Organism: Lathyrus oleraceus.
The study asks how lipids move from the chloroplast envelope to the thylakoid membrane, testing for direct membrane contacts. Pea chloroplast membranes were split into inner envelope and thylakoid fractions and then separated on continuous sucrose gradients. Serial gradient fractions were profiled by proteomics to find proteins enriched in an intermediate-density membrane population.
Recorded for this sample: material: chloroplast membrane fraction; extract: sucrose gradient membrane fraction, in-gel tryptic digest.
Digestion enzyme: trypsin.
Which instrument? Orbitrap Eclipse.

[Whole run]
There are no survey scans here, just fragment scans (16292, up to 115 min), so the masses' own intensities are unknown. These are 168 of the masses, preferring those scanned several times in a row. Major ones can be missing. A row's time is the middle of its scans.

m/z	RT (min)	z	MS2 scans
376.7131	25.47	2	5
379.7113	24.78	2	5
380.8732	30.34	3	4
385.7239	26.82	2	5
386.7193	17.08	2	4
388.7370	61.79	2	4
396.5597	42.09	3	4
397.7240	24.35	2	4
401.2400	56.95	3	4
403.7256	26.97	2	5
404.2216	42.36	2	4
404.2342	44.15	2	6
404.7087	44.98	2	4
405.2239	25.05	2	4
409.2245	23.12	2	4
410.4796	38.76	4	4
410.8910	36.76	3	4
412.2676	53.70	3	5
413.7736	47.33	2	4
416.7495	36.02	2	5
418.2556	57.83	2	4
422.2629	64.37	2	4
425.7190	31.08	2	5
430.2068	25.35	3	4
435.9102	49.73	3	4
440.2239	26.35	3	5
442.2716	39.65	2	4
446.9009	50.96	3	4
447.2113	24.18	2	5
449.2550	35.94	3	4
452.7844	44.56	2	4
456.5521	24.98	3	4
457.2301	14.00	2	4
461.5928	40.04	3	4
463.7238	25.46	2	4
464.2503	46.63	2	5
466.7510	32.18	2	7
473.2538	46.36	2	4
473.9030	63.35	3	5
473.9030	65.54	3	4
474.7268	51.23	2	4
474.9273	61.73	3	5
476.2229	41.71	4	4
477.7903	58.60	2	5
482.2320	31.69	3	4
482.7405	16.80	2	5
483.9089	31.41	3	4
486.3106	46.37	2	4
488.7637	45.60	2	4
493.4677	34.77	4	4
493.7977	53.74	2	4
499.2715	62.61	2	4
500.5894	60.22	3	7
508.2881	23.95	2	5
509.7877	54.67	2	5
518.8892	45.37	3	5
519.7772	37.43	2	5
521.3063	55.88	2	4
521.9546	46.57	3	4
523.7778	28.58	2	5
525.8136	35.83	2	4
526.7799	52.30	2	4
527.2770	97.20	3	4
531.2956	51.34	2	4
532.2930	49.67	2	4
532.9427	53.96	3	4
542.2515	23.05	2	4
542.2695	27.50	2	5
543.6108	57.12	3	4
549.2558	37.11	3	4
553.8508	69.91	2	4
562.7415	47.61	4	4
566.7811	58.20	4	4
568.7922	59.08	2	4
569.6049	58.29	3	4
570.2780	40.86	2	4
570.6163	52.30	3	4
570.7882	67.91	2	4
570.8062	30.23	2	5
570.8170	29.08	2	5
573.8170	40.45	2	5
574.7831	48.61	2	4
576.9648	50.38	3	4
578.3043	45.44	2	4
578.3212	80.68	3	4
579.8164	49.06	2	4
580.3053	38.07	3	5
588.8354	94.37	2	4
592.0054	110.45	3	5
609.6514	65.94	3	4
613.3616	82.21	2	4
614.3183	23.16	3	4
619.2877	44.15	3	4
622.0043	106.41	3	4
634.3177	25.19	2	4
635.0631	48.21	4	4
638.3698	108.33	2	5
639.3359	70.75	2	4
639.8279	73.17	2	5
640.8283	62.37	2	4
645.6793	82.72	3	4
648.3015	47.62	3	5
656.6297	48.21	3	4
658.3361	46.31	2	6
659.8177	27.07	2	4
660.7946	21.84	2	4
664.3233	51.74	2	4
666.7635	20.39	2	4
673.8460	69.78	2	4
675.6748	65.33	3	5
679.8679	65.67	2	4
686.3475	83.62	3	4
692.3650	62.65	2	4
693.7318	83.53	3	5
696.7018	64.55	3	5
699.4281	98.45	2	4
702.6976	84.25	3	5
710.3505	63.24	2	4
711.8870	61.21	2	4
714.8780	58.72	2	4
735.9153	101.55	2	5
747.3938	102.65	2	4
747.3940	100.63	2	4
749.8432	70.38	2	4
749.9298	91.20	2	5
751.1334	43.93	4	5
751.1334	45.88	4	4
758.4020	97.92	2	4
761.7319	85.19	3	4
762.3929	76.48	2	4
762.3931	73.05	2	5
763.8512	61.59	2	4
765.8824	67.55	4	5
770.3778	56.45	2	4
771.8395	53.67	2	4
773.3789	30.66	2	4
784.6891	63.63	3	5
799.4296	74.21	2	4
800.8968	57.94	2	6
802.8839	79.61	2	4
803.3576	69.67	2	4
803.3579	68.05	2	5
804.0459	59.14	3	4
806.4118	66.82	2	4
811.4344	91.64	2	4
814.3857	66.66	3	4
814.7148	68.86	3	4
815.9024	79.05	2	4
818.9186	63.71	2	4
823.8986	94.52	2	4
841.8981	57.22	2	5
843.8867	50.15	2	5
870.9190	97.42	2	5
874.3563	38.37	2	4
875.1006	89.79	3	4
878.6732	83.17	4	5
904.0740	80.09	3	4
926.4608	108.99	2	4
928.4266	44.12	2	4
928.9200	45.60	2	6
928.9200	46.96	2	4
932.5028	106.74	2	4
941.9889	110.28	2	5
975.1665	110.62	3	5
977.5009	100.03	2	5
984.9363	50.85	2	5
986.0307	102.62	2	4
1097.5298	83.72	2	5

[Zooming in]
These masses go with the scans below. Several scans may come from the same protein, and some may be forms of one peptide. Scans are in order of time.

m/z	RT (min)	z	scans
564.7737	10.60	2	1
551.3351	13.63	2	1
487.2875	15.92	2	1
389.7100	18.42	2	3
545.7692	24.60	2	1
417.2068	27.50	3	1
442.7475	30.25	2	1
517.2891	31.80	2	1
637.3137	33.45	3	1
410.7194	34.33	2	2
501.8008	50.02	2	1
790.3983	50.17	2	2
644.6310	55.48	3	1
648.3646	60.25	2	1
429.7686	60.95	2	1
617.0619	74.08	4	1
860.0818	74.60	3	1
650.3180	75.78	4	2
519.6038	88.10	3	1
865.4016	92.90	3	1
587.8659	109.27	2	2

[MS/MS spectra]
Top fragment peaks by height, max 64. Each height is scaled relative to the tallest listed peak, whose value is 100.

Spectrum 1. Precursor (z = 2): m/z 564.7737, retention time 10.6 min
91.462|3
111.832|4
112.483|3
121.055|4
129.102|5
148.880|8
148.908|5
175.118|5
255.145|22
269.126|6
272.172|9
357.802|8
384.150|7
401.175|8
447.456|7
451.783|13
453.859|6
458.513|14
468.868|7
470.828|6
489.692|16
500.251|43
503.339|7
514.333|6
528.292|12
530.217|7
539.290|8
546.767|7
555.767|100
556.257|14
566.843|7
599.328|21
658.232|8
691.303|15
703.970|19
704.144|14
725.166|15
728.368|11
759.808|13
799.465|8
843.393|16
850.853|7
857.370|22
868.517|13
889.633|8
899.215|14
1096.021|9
Ranking:
#1 ERDEAAANPR (very high)
Ions assigned:
175.118  y1+
272.172  y2+
528.292  y5+
599.328  y6+
728.368  y7+
843.393  y8+
500.251  y9++
401.175  b3+
530.217  b4+
857.370  b8+
255.145  y2-NH3+
269.126  b2-NH3+
384.150  b3-NH3+
555.767  p-H2O++
556.257  p-NH3++

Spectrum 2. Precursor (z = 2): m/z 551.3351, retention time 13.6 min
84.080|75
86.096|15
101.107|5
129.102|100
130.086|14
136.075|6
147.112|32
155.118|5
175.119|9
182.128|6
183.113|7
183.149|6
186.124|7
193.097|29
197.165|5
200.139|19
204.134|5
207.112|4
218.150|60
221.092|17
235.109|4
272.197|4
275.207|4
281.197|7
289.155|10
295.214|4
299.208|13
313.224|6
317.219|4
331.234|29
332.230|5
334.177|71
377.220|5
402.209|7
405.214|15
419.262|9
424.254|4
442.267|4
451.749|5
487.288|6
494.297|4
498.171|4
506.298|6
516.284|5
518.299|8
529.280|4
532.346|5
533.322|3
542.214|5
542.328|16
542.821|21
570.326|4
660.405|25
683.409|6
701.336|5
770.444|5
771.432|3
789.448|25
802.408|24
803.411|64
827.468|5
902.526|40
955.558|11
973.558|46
Ranking:
#1 KALEGALSGKK (very high)
Ions assigned:
147.112  y1+
275.207  y2+
332.230  y3+
419.262  y4+
532.346  y5+
660.405  y7+
789.448  y8+
902.526  y9+
487.288  y10++
200.139  b2+
313.224  b3+
442.267  b4+
570.326  b6+
683.409  b7+
770.444  b8+
827.468  b9+
955.558  b10+
129.102  y1-H2O+
130.086  y1-NH3+
771.432  y8-H2O+
182.128  b2-H2O+
183.113  b2-NH3+
295.214  b3-H2O+
424.254  b4-H2O+
101.107  a1+
542.328  p-H2O++
542.821  p-NH3++
84.080  imm(K-NH3)
86.096  imm(L/I)

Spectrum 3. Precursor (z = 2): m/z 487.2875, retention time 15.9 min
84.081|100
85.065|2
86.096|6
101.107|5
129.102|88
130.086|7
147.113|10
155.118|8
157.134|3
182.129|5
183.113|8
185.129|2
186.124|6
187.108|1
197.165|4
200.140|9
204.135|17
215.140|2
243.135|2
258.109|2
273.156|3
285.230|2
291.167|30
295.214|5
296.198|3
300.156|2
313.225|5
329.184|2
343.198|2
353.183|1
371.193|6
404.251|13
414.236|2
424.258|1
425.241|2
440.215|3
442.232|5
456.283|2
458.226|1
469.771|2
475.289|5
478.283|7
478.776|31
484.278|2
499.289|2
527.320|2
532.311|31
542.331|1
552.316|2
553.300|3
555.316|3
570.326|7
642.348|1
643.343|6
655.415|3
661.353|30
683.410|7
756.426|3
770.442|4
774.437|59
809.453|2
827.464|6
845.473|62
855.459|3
Relative to scan 2, the neutral mass is about 128.10 Da lighter. Shared peaks include scan 2's b2+, b3+, b6+, b7+, b8+, b9+ and y1+. Shifted by that mass: scan 2's y3+ to 204.135 (y2+ here), y4+ to 291.167 (y3+ here), y5+ to 404.251 (y4+ here), y7+ to 532.311 (y6+ here), y8+ to 661.353 (y7+ here).
Ranking:
#1 KALEGALSGK (very high)
Ions assigned:
147.113  y1+
204.135  y2+
291.167  y3+
404.251  y4+
475.289  y5+
532.311  y6+
661.353  y7+
774.437  y8+
845.473  y9+
200.140  b2+
313.225  b3+
499.289  b5+
570.326  b6+
683.410  b7+
770.442  b8+
827.464  b9+
414.236  b9++
129.102  y1-H2O+
130.086  y1-NH3+
186.124  y2-H2O+
187.108  y2-NH3+
273.156  y3-H2O+
643.343  y7-H2O+
756.426  y8-H2O+
182.129  b2-H2O+
183.113  b2-NH3+
295.214  b3-H2O+
296.198  b3-NH3+
424.258  b4-H2O+
425.241  b4-NH3+
552.316  b6-H2O+
553.300  b6-NH3+
809.453  b9-H2O+
101.107  a1+
285.230  a3+
542.331  a6+
655.415  a7+
478.283  p-H2O++
478.776  p-NH3++
157.134  int AL-CO
185.129  int AL
215.140  int LE-CO
243.135  int LE
258.109  int EGA
300.156  int LEG
329.184  int GALS
371.193  int ALEG
84.081  imm(K-NH3)
86.096  imm(L/I)

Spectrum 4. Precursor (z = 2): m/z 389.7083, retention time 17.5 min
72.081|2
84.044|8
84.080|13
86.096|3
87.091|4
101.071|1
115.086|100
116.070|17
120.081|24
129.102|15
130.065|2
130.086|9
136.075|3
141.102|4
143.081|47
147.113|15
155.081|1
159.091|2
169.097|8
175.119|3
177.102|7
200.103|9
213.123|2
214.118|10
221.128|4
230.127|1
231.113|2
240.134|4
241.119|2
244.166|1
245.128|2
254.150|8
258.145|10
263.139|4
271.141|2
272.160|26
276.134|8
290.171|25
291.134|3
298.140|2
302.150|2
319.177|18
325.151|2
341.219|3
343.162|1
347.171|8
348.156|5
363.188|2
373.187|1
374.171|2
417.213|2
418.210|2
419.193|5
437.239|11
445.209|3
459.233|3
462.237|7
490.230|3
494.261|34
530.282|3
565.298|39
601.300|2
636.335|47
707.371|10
Ranking:
#1 AAAPAYSK (low)
Ions assigned:
147.113  y1+
565.298  y5+
636.335  y6+
707.371  y7+
143.081  b2+
214.118  b3+
129.102  y1-H2O+
130.086  y1-NH3+
115.086  a2+
141.102  int AP-CO
169.097  int AP
240.134  int AAP
419.193  int PAYS
84.080  imm(K-NH3)
136.075  imm(Y)

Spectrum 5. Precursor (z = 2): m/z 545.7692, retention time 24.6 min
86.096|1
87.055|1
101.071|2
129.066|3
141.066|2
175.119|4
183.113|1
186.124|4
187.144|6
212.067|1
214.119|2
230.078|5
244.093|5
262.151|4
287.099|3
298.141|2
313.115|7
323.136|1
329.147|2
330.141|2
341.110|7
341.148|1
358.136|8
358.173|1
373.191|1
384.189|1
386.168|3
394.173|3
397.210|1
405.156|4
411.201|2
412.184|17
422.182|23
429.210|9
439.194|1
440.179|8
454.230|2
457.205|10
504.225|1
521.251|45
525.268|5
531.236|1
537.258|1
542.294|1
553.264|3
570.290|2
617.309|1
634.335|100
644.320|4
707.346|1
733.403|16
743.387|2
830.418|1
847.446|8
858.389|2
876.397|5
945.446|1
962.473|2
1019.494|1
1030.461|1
Ranking:
#1 AGDNVLVC[Carbamidomethyl]SR (very high)
Ions assigned:
175.119  y1+
262.151  y2+
422.182  y3+
521.251  y4+
634.335  y5+
733.403  y6+
847.446  y7+
962.473  y8+
1019.494  y9+
129.066  b2+
244.093  b3+
358.136  b4+
457.205  b5+
570.290  b6+
405.156  y3-NH3+
504.225  y4-NH3+
617.309  y5-NH3+
830.418  y7-NH3+
945.446  y8-NH3+
341.110  b4-NH3+
439.194  b5-H2O+
440.179  b5-NH3+
553.264  b6-NH3+
101.071  a2+
330.141  a4+
429.210  a5+
542.294  a6+
537.258  p-NH3++
186.124  int NV-CO
214.119  int NV
230.078  int DN
287.099  int GDN
329.147  int DNV
373.191  int LVC[Carbamidomethyl]
386.168  int GDNV
86.096  imm(L/I)
87.055  imm(N)

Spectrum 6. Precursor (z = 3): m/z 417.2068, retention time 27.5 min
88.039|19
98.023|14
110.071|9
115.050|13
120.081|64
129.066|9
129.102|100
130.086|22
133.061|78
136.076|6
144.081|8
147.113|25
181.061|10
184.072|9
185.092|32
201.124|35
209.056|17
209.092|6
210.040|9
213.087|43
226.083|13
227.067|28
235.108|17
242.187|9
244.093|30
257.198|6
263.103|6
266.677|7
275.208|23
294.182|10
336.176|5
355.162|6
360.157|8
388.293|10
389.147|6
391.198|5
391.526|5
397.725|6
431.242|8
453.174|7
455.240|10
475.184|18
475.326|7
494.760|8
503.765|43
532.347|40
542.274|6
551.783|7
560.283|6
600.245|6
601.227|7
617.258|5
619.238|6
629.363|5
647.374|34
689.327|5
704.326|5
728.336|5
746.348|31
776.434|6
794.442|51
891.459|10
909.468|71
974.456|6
Ranking:
#1 DQPDFDGSLKK (very high)
Ions assigned:
147.113  y1+
275.208  y2+
388.293  y3+
475.326  y4+
532.347  y5+
266.677  y5++
647.374  y6+
794.442  y7+
397.725  y7++
909.468  y8+
455.240  y8++
503.765  y9++
244.093  b2+
129.102  y1-H2O+
130.086  y1-NH3+
257.198  y2-H2O+
629.363  y6-H2O+
776.434  y7-H2O+
891.459  y8-H2O+
494.760  y9-H2O++
226.083  b2-H2O+
227.067  b2-NH3+
88.039  a1+
185.092  int PD-CO
201.124  int SL
213.087  int PD
235.108  int DF-CO
242.187  int LK
263.103  int DF
360.157  int PDF
475.184  int PDFD
619.238  int PDFDGS
120.081  imm(F)
Likely interfering peptide: FKDLGEEHFK, 3+, precursor 417.21. Ions: y2+ 294.182, b3+ 391.198, y3+ 431.242, y4+ 560.283, y5+ 689.327, y6+ 746.348, y8+ 974.456

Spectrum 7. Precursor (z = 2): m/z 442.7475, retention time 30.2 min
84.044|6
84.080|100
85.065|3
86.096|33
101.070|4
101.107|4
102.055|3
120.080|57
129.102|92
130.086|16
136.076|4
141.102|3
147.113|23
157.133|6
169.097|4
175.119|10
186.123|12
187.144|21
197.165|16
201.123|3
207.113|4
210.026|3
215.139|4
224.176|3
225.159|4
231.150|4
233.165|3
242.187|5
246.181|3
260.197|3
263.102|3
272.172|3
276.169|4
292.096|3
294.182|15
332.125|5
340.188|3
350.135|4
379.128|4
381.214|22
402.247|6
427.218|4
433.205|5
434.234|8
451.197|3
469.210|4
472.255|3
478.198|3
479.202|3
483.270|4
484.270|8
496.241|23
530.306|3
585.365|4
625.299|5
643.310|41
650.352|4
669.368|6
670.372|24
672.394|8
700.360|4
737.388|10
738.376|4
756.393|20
Ranking:
#1 KIDSFFK (high)
Ions assigned:
147.113  y1+
294.182  y2+
643.310  y5+
756.393  y6+
242.187  b2+
738.376  b6+
129.102  y1-H2O+
130.086  y1-NH3+
276.169  y2-H2O+
625.299  y5-H2O+
224.176  b2-H2O+
225.159  b2-NH3+
340.188  b3-NH3+
427.218  b4-NH3+
101.107  a1+
434.234  p-NH3++
332.125  int DSF-H2O
350.135  int DSF
84.080  imm(K-NH3)
86.096  imm(L/I)
120.080  imm(F)

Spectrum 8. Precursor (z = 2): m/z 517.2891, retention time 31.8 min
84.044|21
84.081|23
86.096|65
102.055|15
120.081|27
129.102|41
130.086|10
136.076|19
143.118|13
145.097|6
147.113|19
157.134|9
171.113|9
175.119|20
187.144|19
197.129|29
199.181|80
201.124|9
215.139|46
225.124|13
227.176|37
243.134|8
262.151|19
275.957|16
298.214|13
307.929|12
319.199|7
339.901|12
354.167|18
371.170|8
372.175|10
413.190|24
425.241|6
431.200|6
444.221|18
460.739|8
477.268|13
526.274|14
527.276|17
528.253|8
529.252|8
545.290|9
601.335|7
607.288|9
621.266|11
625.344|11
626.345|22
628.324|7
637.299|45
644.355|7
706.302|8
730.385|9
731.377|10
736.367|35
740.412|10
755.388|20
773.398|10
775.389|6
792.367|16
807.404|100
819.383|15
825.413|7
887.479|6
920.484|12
Ranking:
#1 LLAVC[Carbamidomethyl]SAATK (very high)
Ions assigned:
147.113  y1+
319.199  y3+
477.268  y5+
637.299  y6+
736.367  y7+
807.404  y8+
920.484  y9+
227.176  b2+
298.214  b3+
129.102  y1-H2O+
130.086  y1-NH3+
199.181  a2+
143.118  int AV-CO
171.113  int AV
84.081  imm(K-NH3)
86.096  imm(L/I)

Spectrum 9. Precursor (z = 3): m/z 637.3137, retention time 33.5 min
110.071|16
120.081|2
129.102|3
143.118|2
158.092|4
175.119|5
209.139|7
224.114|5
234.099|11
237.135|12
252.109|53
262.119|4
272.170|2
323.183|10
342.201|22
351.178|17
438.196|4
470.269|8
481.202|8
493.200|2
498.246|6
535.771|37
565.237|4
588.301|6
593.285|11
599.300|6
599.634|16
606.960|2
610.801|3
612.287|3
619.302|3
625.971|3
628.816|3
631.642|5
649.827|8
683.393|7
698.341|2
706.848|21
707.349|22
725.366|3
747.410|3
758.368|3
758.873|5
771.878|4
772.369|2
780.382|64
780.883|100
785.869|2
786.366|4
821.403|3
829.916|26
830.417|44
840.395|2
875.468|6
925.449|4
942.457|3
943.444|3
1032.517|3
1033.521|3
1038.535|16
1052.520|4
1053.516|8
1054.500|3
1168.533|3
Ranking:
#1 GGHVFNIDGAGSDGRPTPR (very high)
Ions assigned:
175.119  y1+
272.170  y2+
470.269  y4+
683.393  y6+
342.201  y6++
535.771  y11++
593.285  y12++
649.827  y13++
706.848  y14++
780.382  y15++
829.916  y16++
599.300  y17+++
252.109  b3+
351.178  b4+
498.246  b5+
612.287  b6+
725.366  b7+
840.395  b8+
158.092  y1-NH3+
925.449  y9-NH3+
1052.520  y11-H2O+
1053.516  y11-NH3+
1168.533  y12-NH3+
821.403  y16-NH3++
234.099  b3-H2O+
224.114  a3+
323.183  a4+
631.642  p-NH3+++
209.139  int HV-CO
237.135  int HV
262.119  int FN
110.071  imm(H)
120.081  imm(F)
707.349  y14++ isotope
780.883  y15++ isotope
830.417  y16++ isotope

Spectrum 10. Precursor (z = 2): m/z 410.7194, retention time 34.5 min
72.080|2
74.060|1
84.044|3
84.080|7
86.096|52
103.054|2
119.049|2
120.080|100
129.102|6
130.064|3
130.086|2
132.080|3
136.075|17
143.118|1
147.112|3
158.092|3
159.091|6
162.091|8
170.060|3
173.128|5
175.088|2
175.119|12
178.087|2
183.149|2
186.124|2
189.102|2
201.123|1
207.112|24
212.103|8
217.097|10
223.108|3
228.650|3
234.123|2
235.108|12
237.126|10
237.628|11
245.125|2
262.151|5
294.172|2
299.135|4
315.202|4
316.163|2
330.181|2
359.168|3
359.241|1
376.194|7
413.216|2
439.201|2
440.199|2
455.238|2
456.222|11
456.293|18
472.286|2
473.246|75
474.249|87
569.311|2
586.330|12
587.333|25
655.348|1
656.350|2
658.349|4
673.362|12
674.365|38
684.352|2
Ranking:
#1 FSLPNSR (very high)
Ions assigned:
175.119  y1+
262.151  y2+
376.194  y3+
473.246  y4+
237.126  y4++
586.330  y5+
673.362  y6+
235.108  b2+
158.092  y1-NH3+
245.125  y2-NH3+
359.168  y3-NH3+
455.238  y4-H2O+
456.222  y4-NH3+
655.348  y6-H2O+
217.097  b2-H2O+
330.181  b3-H2O+
207.112  a2+
173.128  int SL-CO
201.123  int SL
212.103  int PN
299.135  int PNS
86.096  imm(L/I)
120.080  imm(F)

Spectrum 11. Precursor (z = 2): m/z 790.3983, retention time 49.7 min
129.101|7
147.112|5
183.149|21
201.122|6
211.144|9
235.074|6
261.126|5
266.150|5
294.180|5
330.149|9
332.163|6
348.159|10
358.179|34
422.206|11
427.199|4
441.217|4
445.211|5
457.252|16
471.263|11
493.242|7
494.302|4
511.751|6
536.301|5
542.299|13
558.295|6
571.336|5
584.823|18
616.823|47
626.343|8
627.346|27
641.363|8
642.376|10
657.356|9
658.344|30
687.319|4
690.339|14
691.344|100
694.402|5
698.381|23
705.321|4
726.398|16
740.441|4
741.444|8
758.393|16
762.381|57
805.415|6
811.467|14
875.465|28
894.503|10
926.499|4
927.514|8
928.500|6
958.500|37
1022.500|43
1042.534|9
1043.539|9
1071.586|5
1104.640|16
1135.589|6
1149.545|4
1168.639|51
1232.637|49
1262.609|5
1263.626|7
Ranking:
#1 ISMPIM[Dioxidation]IAPTAM[Oxidation]QK (high)
Ions assigned:
147.112  y1+
422.206  y3+
493.242  y4+
691.344  y6+
762.381  y7+
875.465  y8+
690.339  y12++
201.122  b2+
332.163  b3+
542.299  b5+
705.321  b6+
129.101  y1-H2O+
627.346  y6-CH4SO+
698.381  y7-CH4SO+
811.467  y8-CH4SO+
658.344  y12-CH4SO++
687.319  b6-H2O+
758.393  p-CH4SO++
348.159  int M[Dioxidation]IA
445.211  int M[Dioxidation]IAP
558.295  int PIM[Dioxidation]IA

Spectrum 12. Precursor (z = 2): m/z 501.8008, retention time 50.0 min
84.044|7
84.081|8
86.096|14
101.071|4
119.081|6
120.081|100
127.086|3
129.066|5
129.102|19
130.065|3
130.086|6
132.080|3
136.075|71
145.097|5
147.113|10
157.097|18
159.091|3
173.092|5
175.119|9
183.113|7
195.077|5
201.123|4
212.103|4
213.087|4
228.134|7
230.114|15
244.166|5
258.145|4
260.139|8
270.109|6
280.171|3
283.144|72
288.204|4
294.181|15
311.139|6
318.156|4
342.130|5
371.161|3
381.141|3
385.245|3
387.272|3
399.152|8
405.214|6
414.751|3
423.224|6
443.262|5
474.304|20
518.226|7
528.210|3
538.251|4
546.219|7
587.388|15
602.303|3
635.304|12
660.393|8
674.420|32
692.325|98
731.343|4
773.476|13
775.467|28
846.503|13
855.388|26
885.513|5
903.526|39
Ranking:
#1 VGATSLSVLR (very high)
Ions assigned:
175.119  y1+
288.204  y2+
387.272  y3+
474.304  y4+
587.388  y5+
674.420  y6+
775.467  y7+
846.503  y8+
903.526  y9+
157.097  b2+
228.134  b3+
414.751  y8-H2O++
885.513  y9-H2O+
443.262  y9-H2O++
129.102  a2+
212.103  int GAT-H2O
230.114  int GAT
86.096  imm(L/I)
Likely interfering peptide: FYGPDEFK, 2+, precursor 501.73. Ions: y1+ 147.113, y2+ 294.181, b2+ 311.139, y3+ 423.224, y4+ 538.251, y5+ 635.304, y6+ 692.325, y7+ 855.388

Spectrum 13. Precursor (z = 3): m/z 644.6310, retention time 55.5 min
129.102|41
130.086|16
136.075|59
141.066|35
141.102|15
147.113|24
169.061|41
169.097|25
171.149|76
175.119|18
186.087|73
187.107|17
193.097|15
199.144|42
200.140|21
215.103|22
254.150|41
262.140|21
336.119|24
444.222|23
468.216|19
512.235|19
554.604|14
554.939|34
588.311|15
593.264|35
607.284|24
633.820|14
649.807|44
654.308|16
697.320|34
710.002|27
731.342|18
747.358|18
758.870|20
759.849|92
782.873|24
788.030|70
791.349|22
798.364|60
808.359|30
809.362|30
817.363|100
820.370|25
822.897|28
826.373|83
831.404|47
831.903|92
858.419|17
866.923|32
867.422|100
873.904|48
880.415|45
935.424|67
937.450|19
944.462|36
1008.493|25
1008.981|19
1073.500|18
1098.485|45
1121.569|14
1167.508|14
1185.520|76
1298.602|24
Ranking:
#1 ANLN[Deamidated]GYLSYHTGQSYDK (very high)
Ions assigned:
147.113  y1+
262.140  y2+
512.235  y4+
697.320  y6+
798.364  y7+
935.424  y8+
468.216  y8++
1098.485  y9+
1185.520  y10+
593.264  y10++
1298.602  y11+
649.807  y11++
731.342  y12++
759.849  y13++
817.363  y14++
873.904  y15++
186.087  b2+
129.102  y1-H2O+
130.086  y1-NH3+
1167.508  y10-H2O+
808.359  y14-H2O++
169.061  b2-NH3+
336.119  int N[Deamidated]GY
136.075  imm(Y)

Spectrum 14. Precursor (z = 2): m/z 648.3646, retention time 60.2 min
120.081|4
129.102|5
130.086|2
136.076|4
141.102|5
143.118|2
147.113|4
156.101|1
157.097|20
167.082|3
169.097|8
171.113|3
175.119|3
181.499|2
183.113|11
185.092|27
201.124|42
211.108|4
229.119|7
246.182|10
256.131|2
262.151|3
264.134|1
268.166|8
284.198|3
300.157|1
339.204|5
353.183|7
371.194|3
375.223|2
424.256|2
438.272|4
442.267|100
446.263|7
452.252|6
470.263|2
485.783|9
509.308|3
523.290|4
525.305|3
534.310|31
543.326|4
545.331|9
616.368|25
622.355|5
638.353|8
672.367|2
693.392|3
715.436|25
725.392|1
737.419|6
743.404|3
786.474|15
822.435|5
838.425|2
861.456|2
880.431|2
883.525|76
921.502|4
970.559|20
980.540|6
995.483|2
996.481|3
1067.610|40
Ranking:
#1 EVPSPAVAVAEVK (very high)
Ions assigned:
147.113  y1+
246.182  y2+
375.223  y3+
446.263  y4+
545.331  y5+
616.368  y6+
715.436  y7+
786.474  y8+
883.525  y9+
442.267  y9++
970.559  y10+
485.783  y10++
1067.610  y11+
534.310  y11++
229.119  b2+
921.502  b10+
129.102  y1-H2O+
130.086  y1-NH3+
525.305  y11-H2O++
211.108  b2-H2O+
201.124  a2+
141.102  int PA-CO
143.118  int AV-CO
157.097  int PS-CO
167.082  int PS-H2O
169.097  int PA
171.113  int AV
185.092  int PS
256.131  int SPA
268.166  int PAV
300.157  int VAE
339.204  int PAVA
353.183  int PSPA
371.194  int AVAE
438.272  int PAVAV
452.252  int PSPAV
509.308  int PAVAVA
523.290  int PSPAVA

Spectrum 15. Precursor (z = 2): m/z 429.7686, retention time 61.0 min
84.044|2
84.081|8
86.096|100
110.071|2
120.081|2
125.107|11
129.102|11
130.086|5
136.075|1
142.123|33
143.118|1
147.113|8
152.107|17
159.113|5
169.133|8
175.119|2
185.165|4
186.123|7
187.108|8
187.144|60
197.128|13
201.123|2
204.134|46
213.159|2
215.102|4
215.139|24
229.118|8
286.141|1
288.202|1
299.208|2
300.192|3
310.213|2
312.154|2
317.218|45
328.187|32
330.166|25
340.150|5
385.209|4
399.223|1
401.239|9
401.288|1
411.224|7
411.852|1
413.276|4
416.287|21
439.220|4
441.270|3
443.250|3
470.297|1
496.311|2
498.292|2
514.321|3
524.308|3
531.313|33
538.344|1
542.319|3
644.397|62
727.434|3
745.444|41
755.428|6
Ranking:
#1 LTLDVIGK (very high)
Ions assigned:
147.113  y1+
204.134  y2+
317.218  y3+
416.287  y4+
531.313  y5+
644.397  y6+
745.444  y7+
215.139  b2+
443.250  b4+
542.319  b5+
129.102  y1-H2O+
130.086  y1-NH3+
186.123  y2-H2O+
187.108  y2-NH3+
299.208  y3-H2O+
300.192  y3-NH3+
727.434  y7-H2O+
197.128  b2-H2O+
310.213  b3-H2O+
524.308  b5-H2O+
187.144  a2+
514.321  a5+
185.165  int VI-CO
201.123  int LD-CO
213.159  int VI
215.102  int DV
229.118  int LD
312.154  int TLD-H2O
328.187  int LDV
330.166  int TLD
385.209  int DVIG
441.270  int LDVI
84.081  imm(K-NH3)
86.096  imm(L/I)

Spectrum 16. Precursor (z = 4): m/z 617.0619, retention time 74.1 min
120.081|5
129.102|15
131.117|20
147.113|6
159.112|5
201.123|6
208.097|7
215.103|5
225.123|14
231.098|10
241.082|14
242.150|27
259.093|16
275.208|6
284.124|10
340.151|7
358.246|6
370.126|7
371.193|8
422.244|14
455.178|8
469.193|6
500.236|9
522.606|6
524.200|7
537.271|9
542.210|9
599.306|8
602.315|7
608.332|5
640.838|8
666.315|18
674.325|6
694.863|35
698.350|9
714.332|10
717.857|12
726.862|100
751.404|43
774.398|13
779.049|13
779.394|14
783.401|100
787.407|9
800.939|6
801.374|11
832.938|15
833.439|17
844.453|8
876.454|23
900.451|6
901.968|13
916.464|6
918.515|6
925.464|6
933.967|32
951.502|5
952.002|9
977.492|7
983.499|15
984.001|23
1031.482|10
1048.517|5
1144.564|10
Ranking:
#1 LQEEVDSVLGDRFPTIEDM[Oxidation]KK (very high)
Ions assigned:
147.113  y1+
275.208  y2+
422.244  y3+
537.271  y4+
666.315  y5+
779.394  y6+
977.492  y8+
640.838  y10++
698.350  y11++
726.862  y12++
783.401  y13++
522.606  y13+++
832.938  y14++
876.454  y15++
933.967  y16++
983.499  y17++
242.150  b2+
371.193  b3+
500.236  b4+
599.306  b5+
714.332  b6+
129.102  y1-H2O+
358.246  y3-CH4SO+
602.315  y5-CH4SO+
694.863  y12-CH4SO++
717.857  y12-H2O++
751.404  y13-CH4SO++
774.398  y13-H2O++
800.939  y14-CH4SO++
844.453  y15-CH4SO++
901.968  y16-CH4SO++
925.464  y16-NH3++
951.502  y17-CH4SO++
225.123  b2-NH3+
215.103  int VD
231.098  int EE-CO
241.082  int EE-H2O
259.093  int EE
120.081  imm(F)
833.439  y14++ isotope
952.002  y17-CH4SO++ isotope
984.001  y17++ isotope

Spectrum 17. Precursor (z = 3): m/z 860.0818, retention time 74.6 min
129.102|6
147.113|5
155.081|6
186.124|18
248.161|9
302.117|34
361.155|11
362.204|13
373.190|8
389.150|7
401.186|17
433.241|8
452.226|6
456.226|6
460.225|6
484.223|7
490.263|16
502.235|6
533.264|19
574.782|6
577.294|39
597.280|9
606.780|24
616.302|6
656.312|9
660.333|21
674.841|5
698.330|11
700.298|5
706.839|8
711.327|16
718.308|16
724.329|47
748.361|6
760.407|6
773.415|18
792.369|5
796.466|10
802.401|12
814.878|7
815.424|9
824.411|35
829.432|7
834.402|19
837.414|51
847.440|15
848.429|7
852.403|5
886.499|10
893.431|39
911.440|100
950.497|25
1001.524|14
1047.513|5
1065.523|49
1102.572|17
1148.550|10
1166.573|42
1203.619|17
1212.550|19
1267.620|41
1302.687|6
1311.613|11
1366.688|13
Ranking:
#1 NVM[Dioxidation]VHNLSPGMVTTDLLM[Oxidation]SGANTK (low)
#2 NVMVHNLSPGM[Dioxidation]VTTDLLM[Oxidation]SGANTK (very low)
Ions assigned, taking the likeliest candidate:
147.113  y1+
248.161  y2+
362.204  y3+
433.241  y4+
490.263  y5+
577.294  y6+
724.329  y7+
837.414  y8+
950.497  y9+
1065.523  y10+
533.264  y10++
1166.573  y11+
1267.620  y12+
1366.688  y13+
1212.550  b11+
606.780  b11++
1311.613  b12+
656.312  b12++
706.839  b13++
814.878  b15++
129.102  y1-H2O+
660.333  y7-CH4SO+
773.415  y8-CH4SO+
886.499  y9-CH4SO+
1001.524  y10-CH4SO+
1047.513  y10-H2O+
1102.572  y11-CH4SO+
574.782  y11-H2O++
1203.619  y12-CH4SO+
1302.687  y13-CH4SO+
674.841  y13-H2O++
698.330  b13-NH3++
748.361  b14-H2O++
186.124  a2+
155.081  int PG
452.226  int HNLS

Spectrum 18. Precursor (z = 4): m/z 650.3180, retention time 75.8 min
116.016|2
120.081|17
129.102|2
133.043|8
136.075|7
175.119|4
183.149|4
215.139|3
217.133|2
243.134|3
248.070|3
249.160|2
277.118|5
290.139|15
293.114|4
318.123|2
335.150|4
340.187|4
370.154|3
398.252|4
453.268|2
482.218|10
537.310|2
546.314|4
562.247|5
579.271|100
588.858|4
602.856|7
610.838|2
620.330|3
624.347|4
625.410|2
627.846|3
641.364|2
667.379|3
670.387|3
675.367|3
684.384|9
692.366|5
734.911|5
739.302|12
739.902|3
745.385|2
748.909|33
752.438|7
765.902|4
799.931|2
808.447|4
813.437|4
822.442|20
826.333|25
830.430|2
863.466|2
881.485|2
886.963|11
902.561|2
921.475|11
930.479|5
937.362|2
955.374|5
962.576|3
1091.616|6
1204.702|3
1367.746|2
Ranking:
#1 LGARPEKPIEIYEFESC[Carbamidomethyl]PFC[Carbamidomethyl]R (very high)
Ions assigned:
175.119  y1+
335.150  y2+
482.218  y3+
579.271  y4+
290.139  y4++
739.302  y5+
370.154  y5++
826.333  y6+
955.374  y7+
398.252  b4+
624.347  b6+
752.438  b7+
962.576  b9+
1091.616  b10+
546.314  b10++
1204.702  b11+
602.856  b11++
684.384  b12++
748.909  b13++
822.442  b14++
886.963  b15++
930.479  b16++
318.123  y2-NH3+
562.247  y4-NH3+
937.362  y7-H2O+
537.310  b10-H2O++
739.902  b13-H2O++
813.437  b14-H2O++
921.475  b16-H2O++
215.139  int IE-CO
243.134  int IE
248.070  int SC[Carbamidomethyl]
277.118  int EF
293.114  int YE
340.187  int PIE
453.268  int PIEI
120.081  imm(F)
133.043  imm(C(cam))
136.075  imm(Y)

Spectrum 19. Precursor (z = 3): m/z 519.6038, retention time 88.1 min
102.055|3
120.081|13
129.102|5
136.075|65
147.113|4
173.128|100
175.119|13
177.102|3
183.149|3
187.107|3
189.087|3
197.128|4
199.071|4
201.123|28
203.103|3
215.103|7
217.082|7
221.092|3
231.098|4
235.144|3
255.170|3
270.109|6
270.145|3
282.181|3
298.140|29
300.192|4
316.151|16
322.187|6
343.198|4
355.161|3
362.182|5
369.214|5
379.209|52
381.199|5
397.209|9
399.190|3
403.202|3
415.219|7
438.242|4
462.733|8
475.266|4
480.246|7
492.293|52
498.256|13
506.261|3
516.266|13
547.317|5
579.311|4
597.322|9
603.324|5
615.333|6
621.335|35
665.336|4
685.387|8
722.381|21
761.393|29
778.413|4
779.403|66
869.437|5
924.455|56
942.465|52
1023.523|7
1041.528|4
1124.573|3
Ranking:
#1 SLVDTVYGTELGFR (very high)
Ions assigned:
175.119  y1+
322.187  y2+
379.209  y3+
492.293  y4+
621.335  y5+
722.381  y6+
779.403  y7+
942.465  y8+
1041.528  y9+
201.123  b2+
300.192  b3+
415.219  b4+
516.266  b5+
615.333  b6+
362.182  y3-NH3+
475.266  y4-NH3+
603.324  y5-H2O+
761.393  y7-H2O+
381.199  y7-H2O++
924.455  y8-H2O+
462.733  y8-H2O++
1023.523  y9-H2O+
1124.573  y10-H2O+
282.181  b3-H2O+
397.209  b4-H2O+
498.256  b5-H2O+
597.322  b6-H2O+
173.128  a2+
187.107  int VD-CO
189.087  int DT-CO
199.071  int DT-H2O
203.103  int TE-CO
215.103  int VD
217.082  int DT
221.092  int YG
231.098  int TE
298.140  int VDT-H2O
316.151  int VDT
102.055  imm(E)
120.081  imm(F)
136.075  imm(Y)

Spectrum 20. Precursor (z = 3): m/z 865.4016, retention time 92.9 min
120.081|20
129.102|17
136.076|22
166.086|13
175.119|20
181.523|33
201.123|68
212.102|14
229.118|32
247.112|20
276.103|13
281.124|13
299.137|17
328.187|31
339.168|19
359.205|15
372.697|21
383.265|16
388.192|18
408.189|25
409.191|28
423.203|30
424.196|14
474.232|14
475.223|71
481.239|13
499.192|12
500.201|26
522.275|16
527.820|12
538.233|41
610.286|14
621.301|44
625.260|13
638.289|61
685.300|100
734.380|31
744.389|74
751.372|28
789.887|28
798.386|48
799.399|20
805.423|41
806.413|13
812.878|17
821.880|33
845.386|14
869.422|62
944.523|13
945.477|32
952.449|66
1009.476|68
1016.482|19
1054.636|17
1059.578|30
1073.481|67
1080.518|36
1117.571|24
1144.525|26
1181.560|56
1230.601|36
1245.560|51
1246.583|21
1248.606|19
Ranking:
#1 DIVM[Oxidation]YINSPGGSVTAGM[Dioxidation]AIFDTMR (very low)
#2 DIVM[Oxidation]YINSPGGSVTAGMAIFDTM[Dioxidation]R (very low)
Ions assigned, taking the likeliest candidate:
175.119  y1+
1073.481  y9+
1144.525  y10+
1245.560  y11+
821.880  y16++
229.118  b2+
328.187  b3+
475.223  b4+
638.289  b5+
751.372  b6+
952.449  b8+
812.878  y16-H2O++
201.123  a2+
212.102  int PGG
281.124  int NSP-H2O
299.137  int NSP
538.233  int M[Oxidation]YIN
120.081  imm(F)
136.076  imm(Y)

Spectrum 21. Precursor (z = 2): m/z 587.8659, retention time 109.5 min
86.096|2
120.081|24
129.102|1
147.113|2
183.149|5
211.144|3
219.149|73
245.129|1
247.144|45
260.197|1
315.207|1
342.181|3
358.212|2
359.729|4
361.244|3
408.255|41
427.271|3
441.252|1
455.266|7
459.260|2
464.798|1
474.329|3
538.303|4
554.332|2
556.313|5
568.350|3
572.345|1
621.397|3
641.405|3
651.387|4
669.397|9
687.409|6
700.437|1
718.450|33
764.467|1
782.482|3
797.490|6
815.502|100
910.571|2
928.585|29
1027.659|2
Ranking:
#1 FVLPPFLTLK (very high)
Ions assigned:
147.113  y1+
260.197  y2+
361.244  y3+
474.329  y4+
621.397  y5+
718.450  y6+
359.729  y6++
815.502  y7+
408.255  y7++
928.585  y8+
464.798  y8++
1027.659  y9+
247.144  b2+
554.332  b5+
129.102  y1-H2O+
700.437  y6-H2O+
797.490  y7-H2O+
910.571  y8-H2O+
219.149  a2+
183.149  int LP-CO
211.144  int LP
245.129  int PF
342.181  int PPF
358.212  int PFL
455.266  int LPPF
459.260  int PFLT
556.313  int PPFLT
572.345  int PFLTL
669.397  int PPFLTL
86.096  imm(L/I)
120.081  imm(F)

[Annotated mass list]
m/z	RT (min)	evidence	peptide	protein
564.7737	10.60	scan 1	ERDEAAANPR	Uncharacterized protein (A0A9D4XYY3)
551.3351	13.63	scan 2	KALEGALSGKK	Uncharacterized protein (A0A9D4X670)
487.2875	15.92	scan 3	KALEGALSGK	Uncharacterized protein (A0A9D4X670)
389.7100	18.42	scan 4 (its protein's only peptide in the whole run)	AAAPAYSK (only a guess)	RRM domain-containing protein (A0A9D4XKW7), if the peptide is right (rests on one peptide)
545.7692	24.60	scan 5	AGDNVLVC[Carbamidomethyl]SR	chlorophyll(ide) b reductase (A0A9D5AQL5)
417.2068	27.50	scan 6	DQPDFDGSLKK	Uncharacterized protein (A0A9D4X670)
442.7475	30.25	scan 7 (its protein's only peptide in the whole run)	KIDSFFK	TTF-type domain-containing protein (A0A9D5ADM3) (rests on one peptide)
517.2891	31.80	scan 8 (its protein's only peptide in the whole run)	LLAVC[Carbamidomethyl]SAATK	Haloacid dehalogenase-like hydrolase domain-containing protein At4g39970 (A0A9D4VIG3) (rests on one peptide)
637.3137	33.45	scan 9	GGHVFNIDGAGSDGRPTPR	chlorophyll(ide) b reductase (A0A9D5AQL5)
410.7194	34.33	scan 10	FSLPNSR	ATP-dependent Clp protease proteolytic subunit (A0A9D5AB12)
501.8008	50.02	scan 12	VGATSLSVLR	Protein root UVB sensitive 5 (A0A9D4Y0P6)
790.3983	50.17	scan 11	ISMPIM[Dioxidation]IAPTAM[Oxidation]QK	(S)-2-hydroxy-acid oxidase (A0A9D5B9C1)
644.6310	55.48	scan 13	ANLN[Deamidated]GYLSYHTGQSYDK	ATP-dependent Clp protease proteolytic subunit (A0A9D5AB12)
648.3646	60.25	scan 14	EVPSPAVAVAEVK	Plastid lipid-associated protein/fibrillin conserved domain-containing protein (A0A9D5BNP7)
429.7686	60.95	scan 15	LTLDVIGK	Protein LUTEIN DEFICIENT 5, chloroplastic (A0A9D4XWY2)
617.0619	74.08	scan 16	LQEEVDSVLGDRFPTIEDM[Oxidation]KK	Protein LUTEIN DEFICIENT 5, chloroplastic (A0A9D4XWY2)
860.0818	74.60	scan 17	NVM[Dioxidation]VHNLSPGMVTTDLLM[Oxidation]SGANTK (site uncertain)	chlorophyll(ide) b reductase (A0A9D5AQL5)
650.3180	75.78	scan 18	LGARPEKPIEIYEFESC[Carbamidomethyl]PFC[Carbamidomethyl]R	GST N-terminal domain-containing protein (A0A9D4W6H8)
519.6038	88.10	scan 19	SLVDTVYGTELGFR	PG1
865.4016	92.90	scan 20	DIVM[Oxidation]YINSPGGSVTAGM[Dioxidation]AIFDTMR (only a guess)	ATP-dependent Clp protease proteolytic subunit (A0A9D5AB12), if the peptide is right
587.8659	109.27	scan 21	FVLPPFLTLK	(S)-2-hydroxy-acid oxidase (A0A9D5B9C1)

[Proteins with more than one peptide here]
- Scans 2, 3 and 6: 3 peptides of Uncharacterized protein (KIW84_040119, A0A9D4X670). These scans cover residues 66-76 and 182-192 of its 211 residues.
- Scans 5, 9 and 17: 3 peptides of chlorophyll(ide) b reductase (KIW84_044602, A0A9D5AQL5). These scans cover residues 108-117, 218-236 and 265-288 of its 355 residues.
- Scans 10 and 13: 2 peptides of ATP-dependent Clp protease proteolytic subunit (KIW84_064407, A0A9D5AB12). These scans cover residues 226-232 and 261-277 of its 325 residues. Scan 20 may belong here too.
- Scans 11 and 21: 2 peptides of (S)-2-hydroxy-acid oxidase (KIW84_010118, A0A9D5B9C1). These scans cover residues 69-82 and 172-181 of its 371 residues.
- Scans 15 and 16: 2 peptides of Protein LUTEIN DEFICIENT 5, chloroplastic (KIW84_033458, A0A9D4XWY2). These scans cover residues 274-281 and 427-447 of its 633 residues.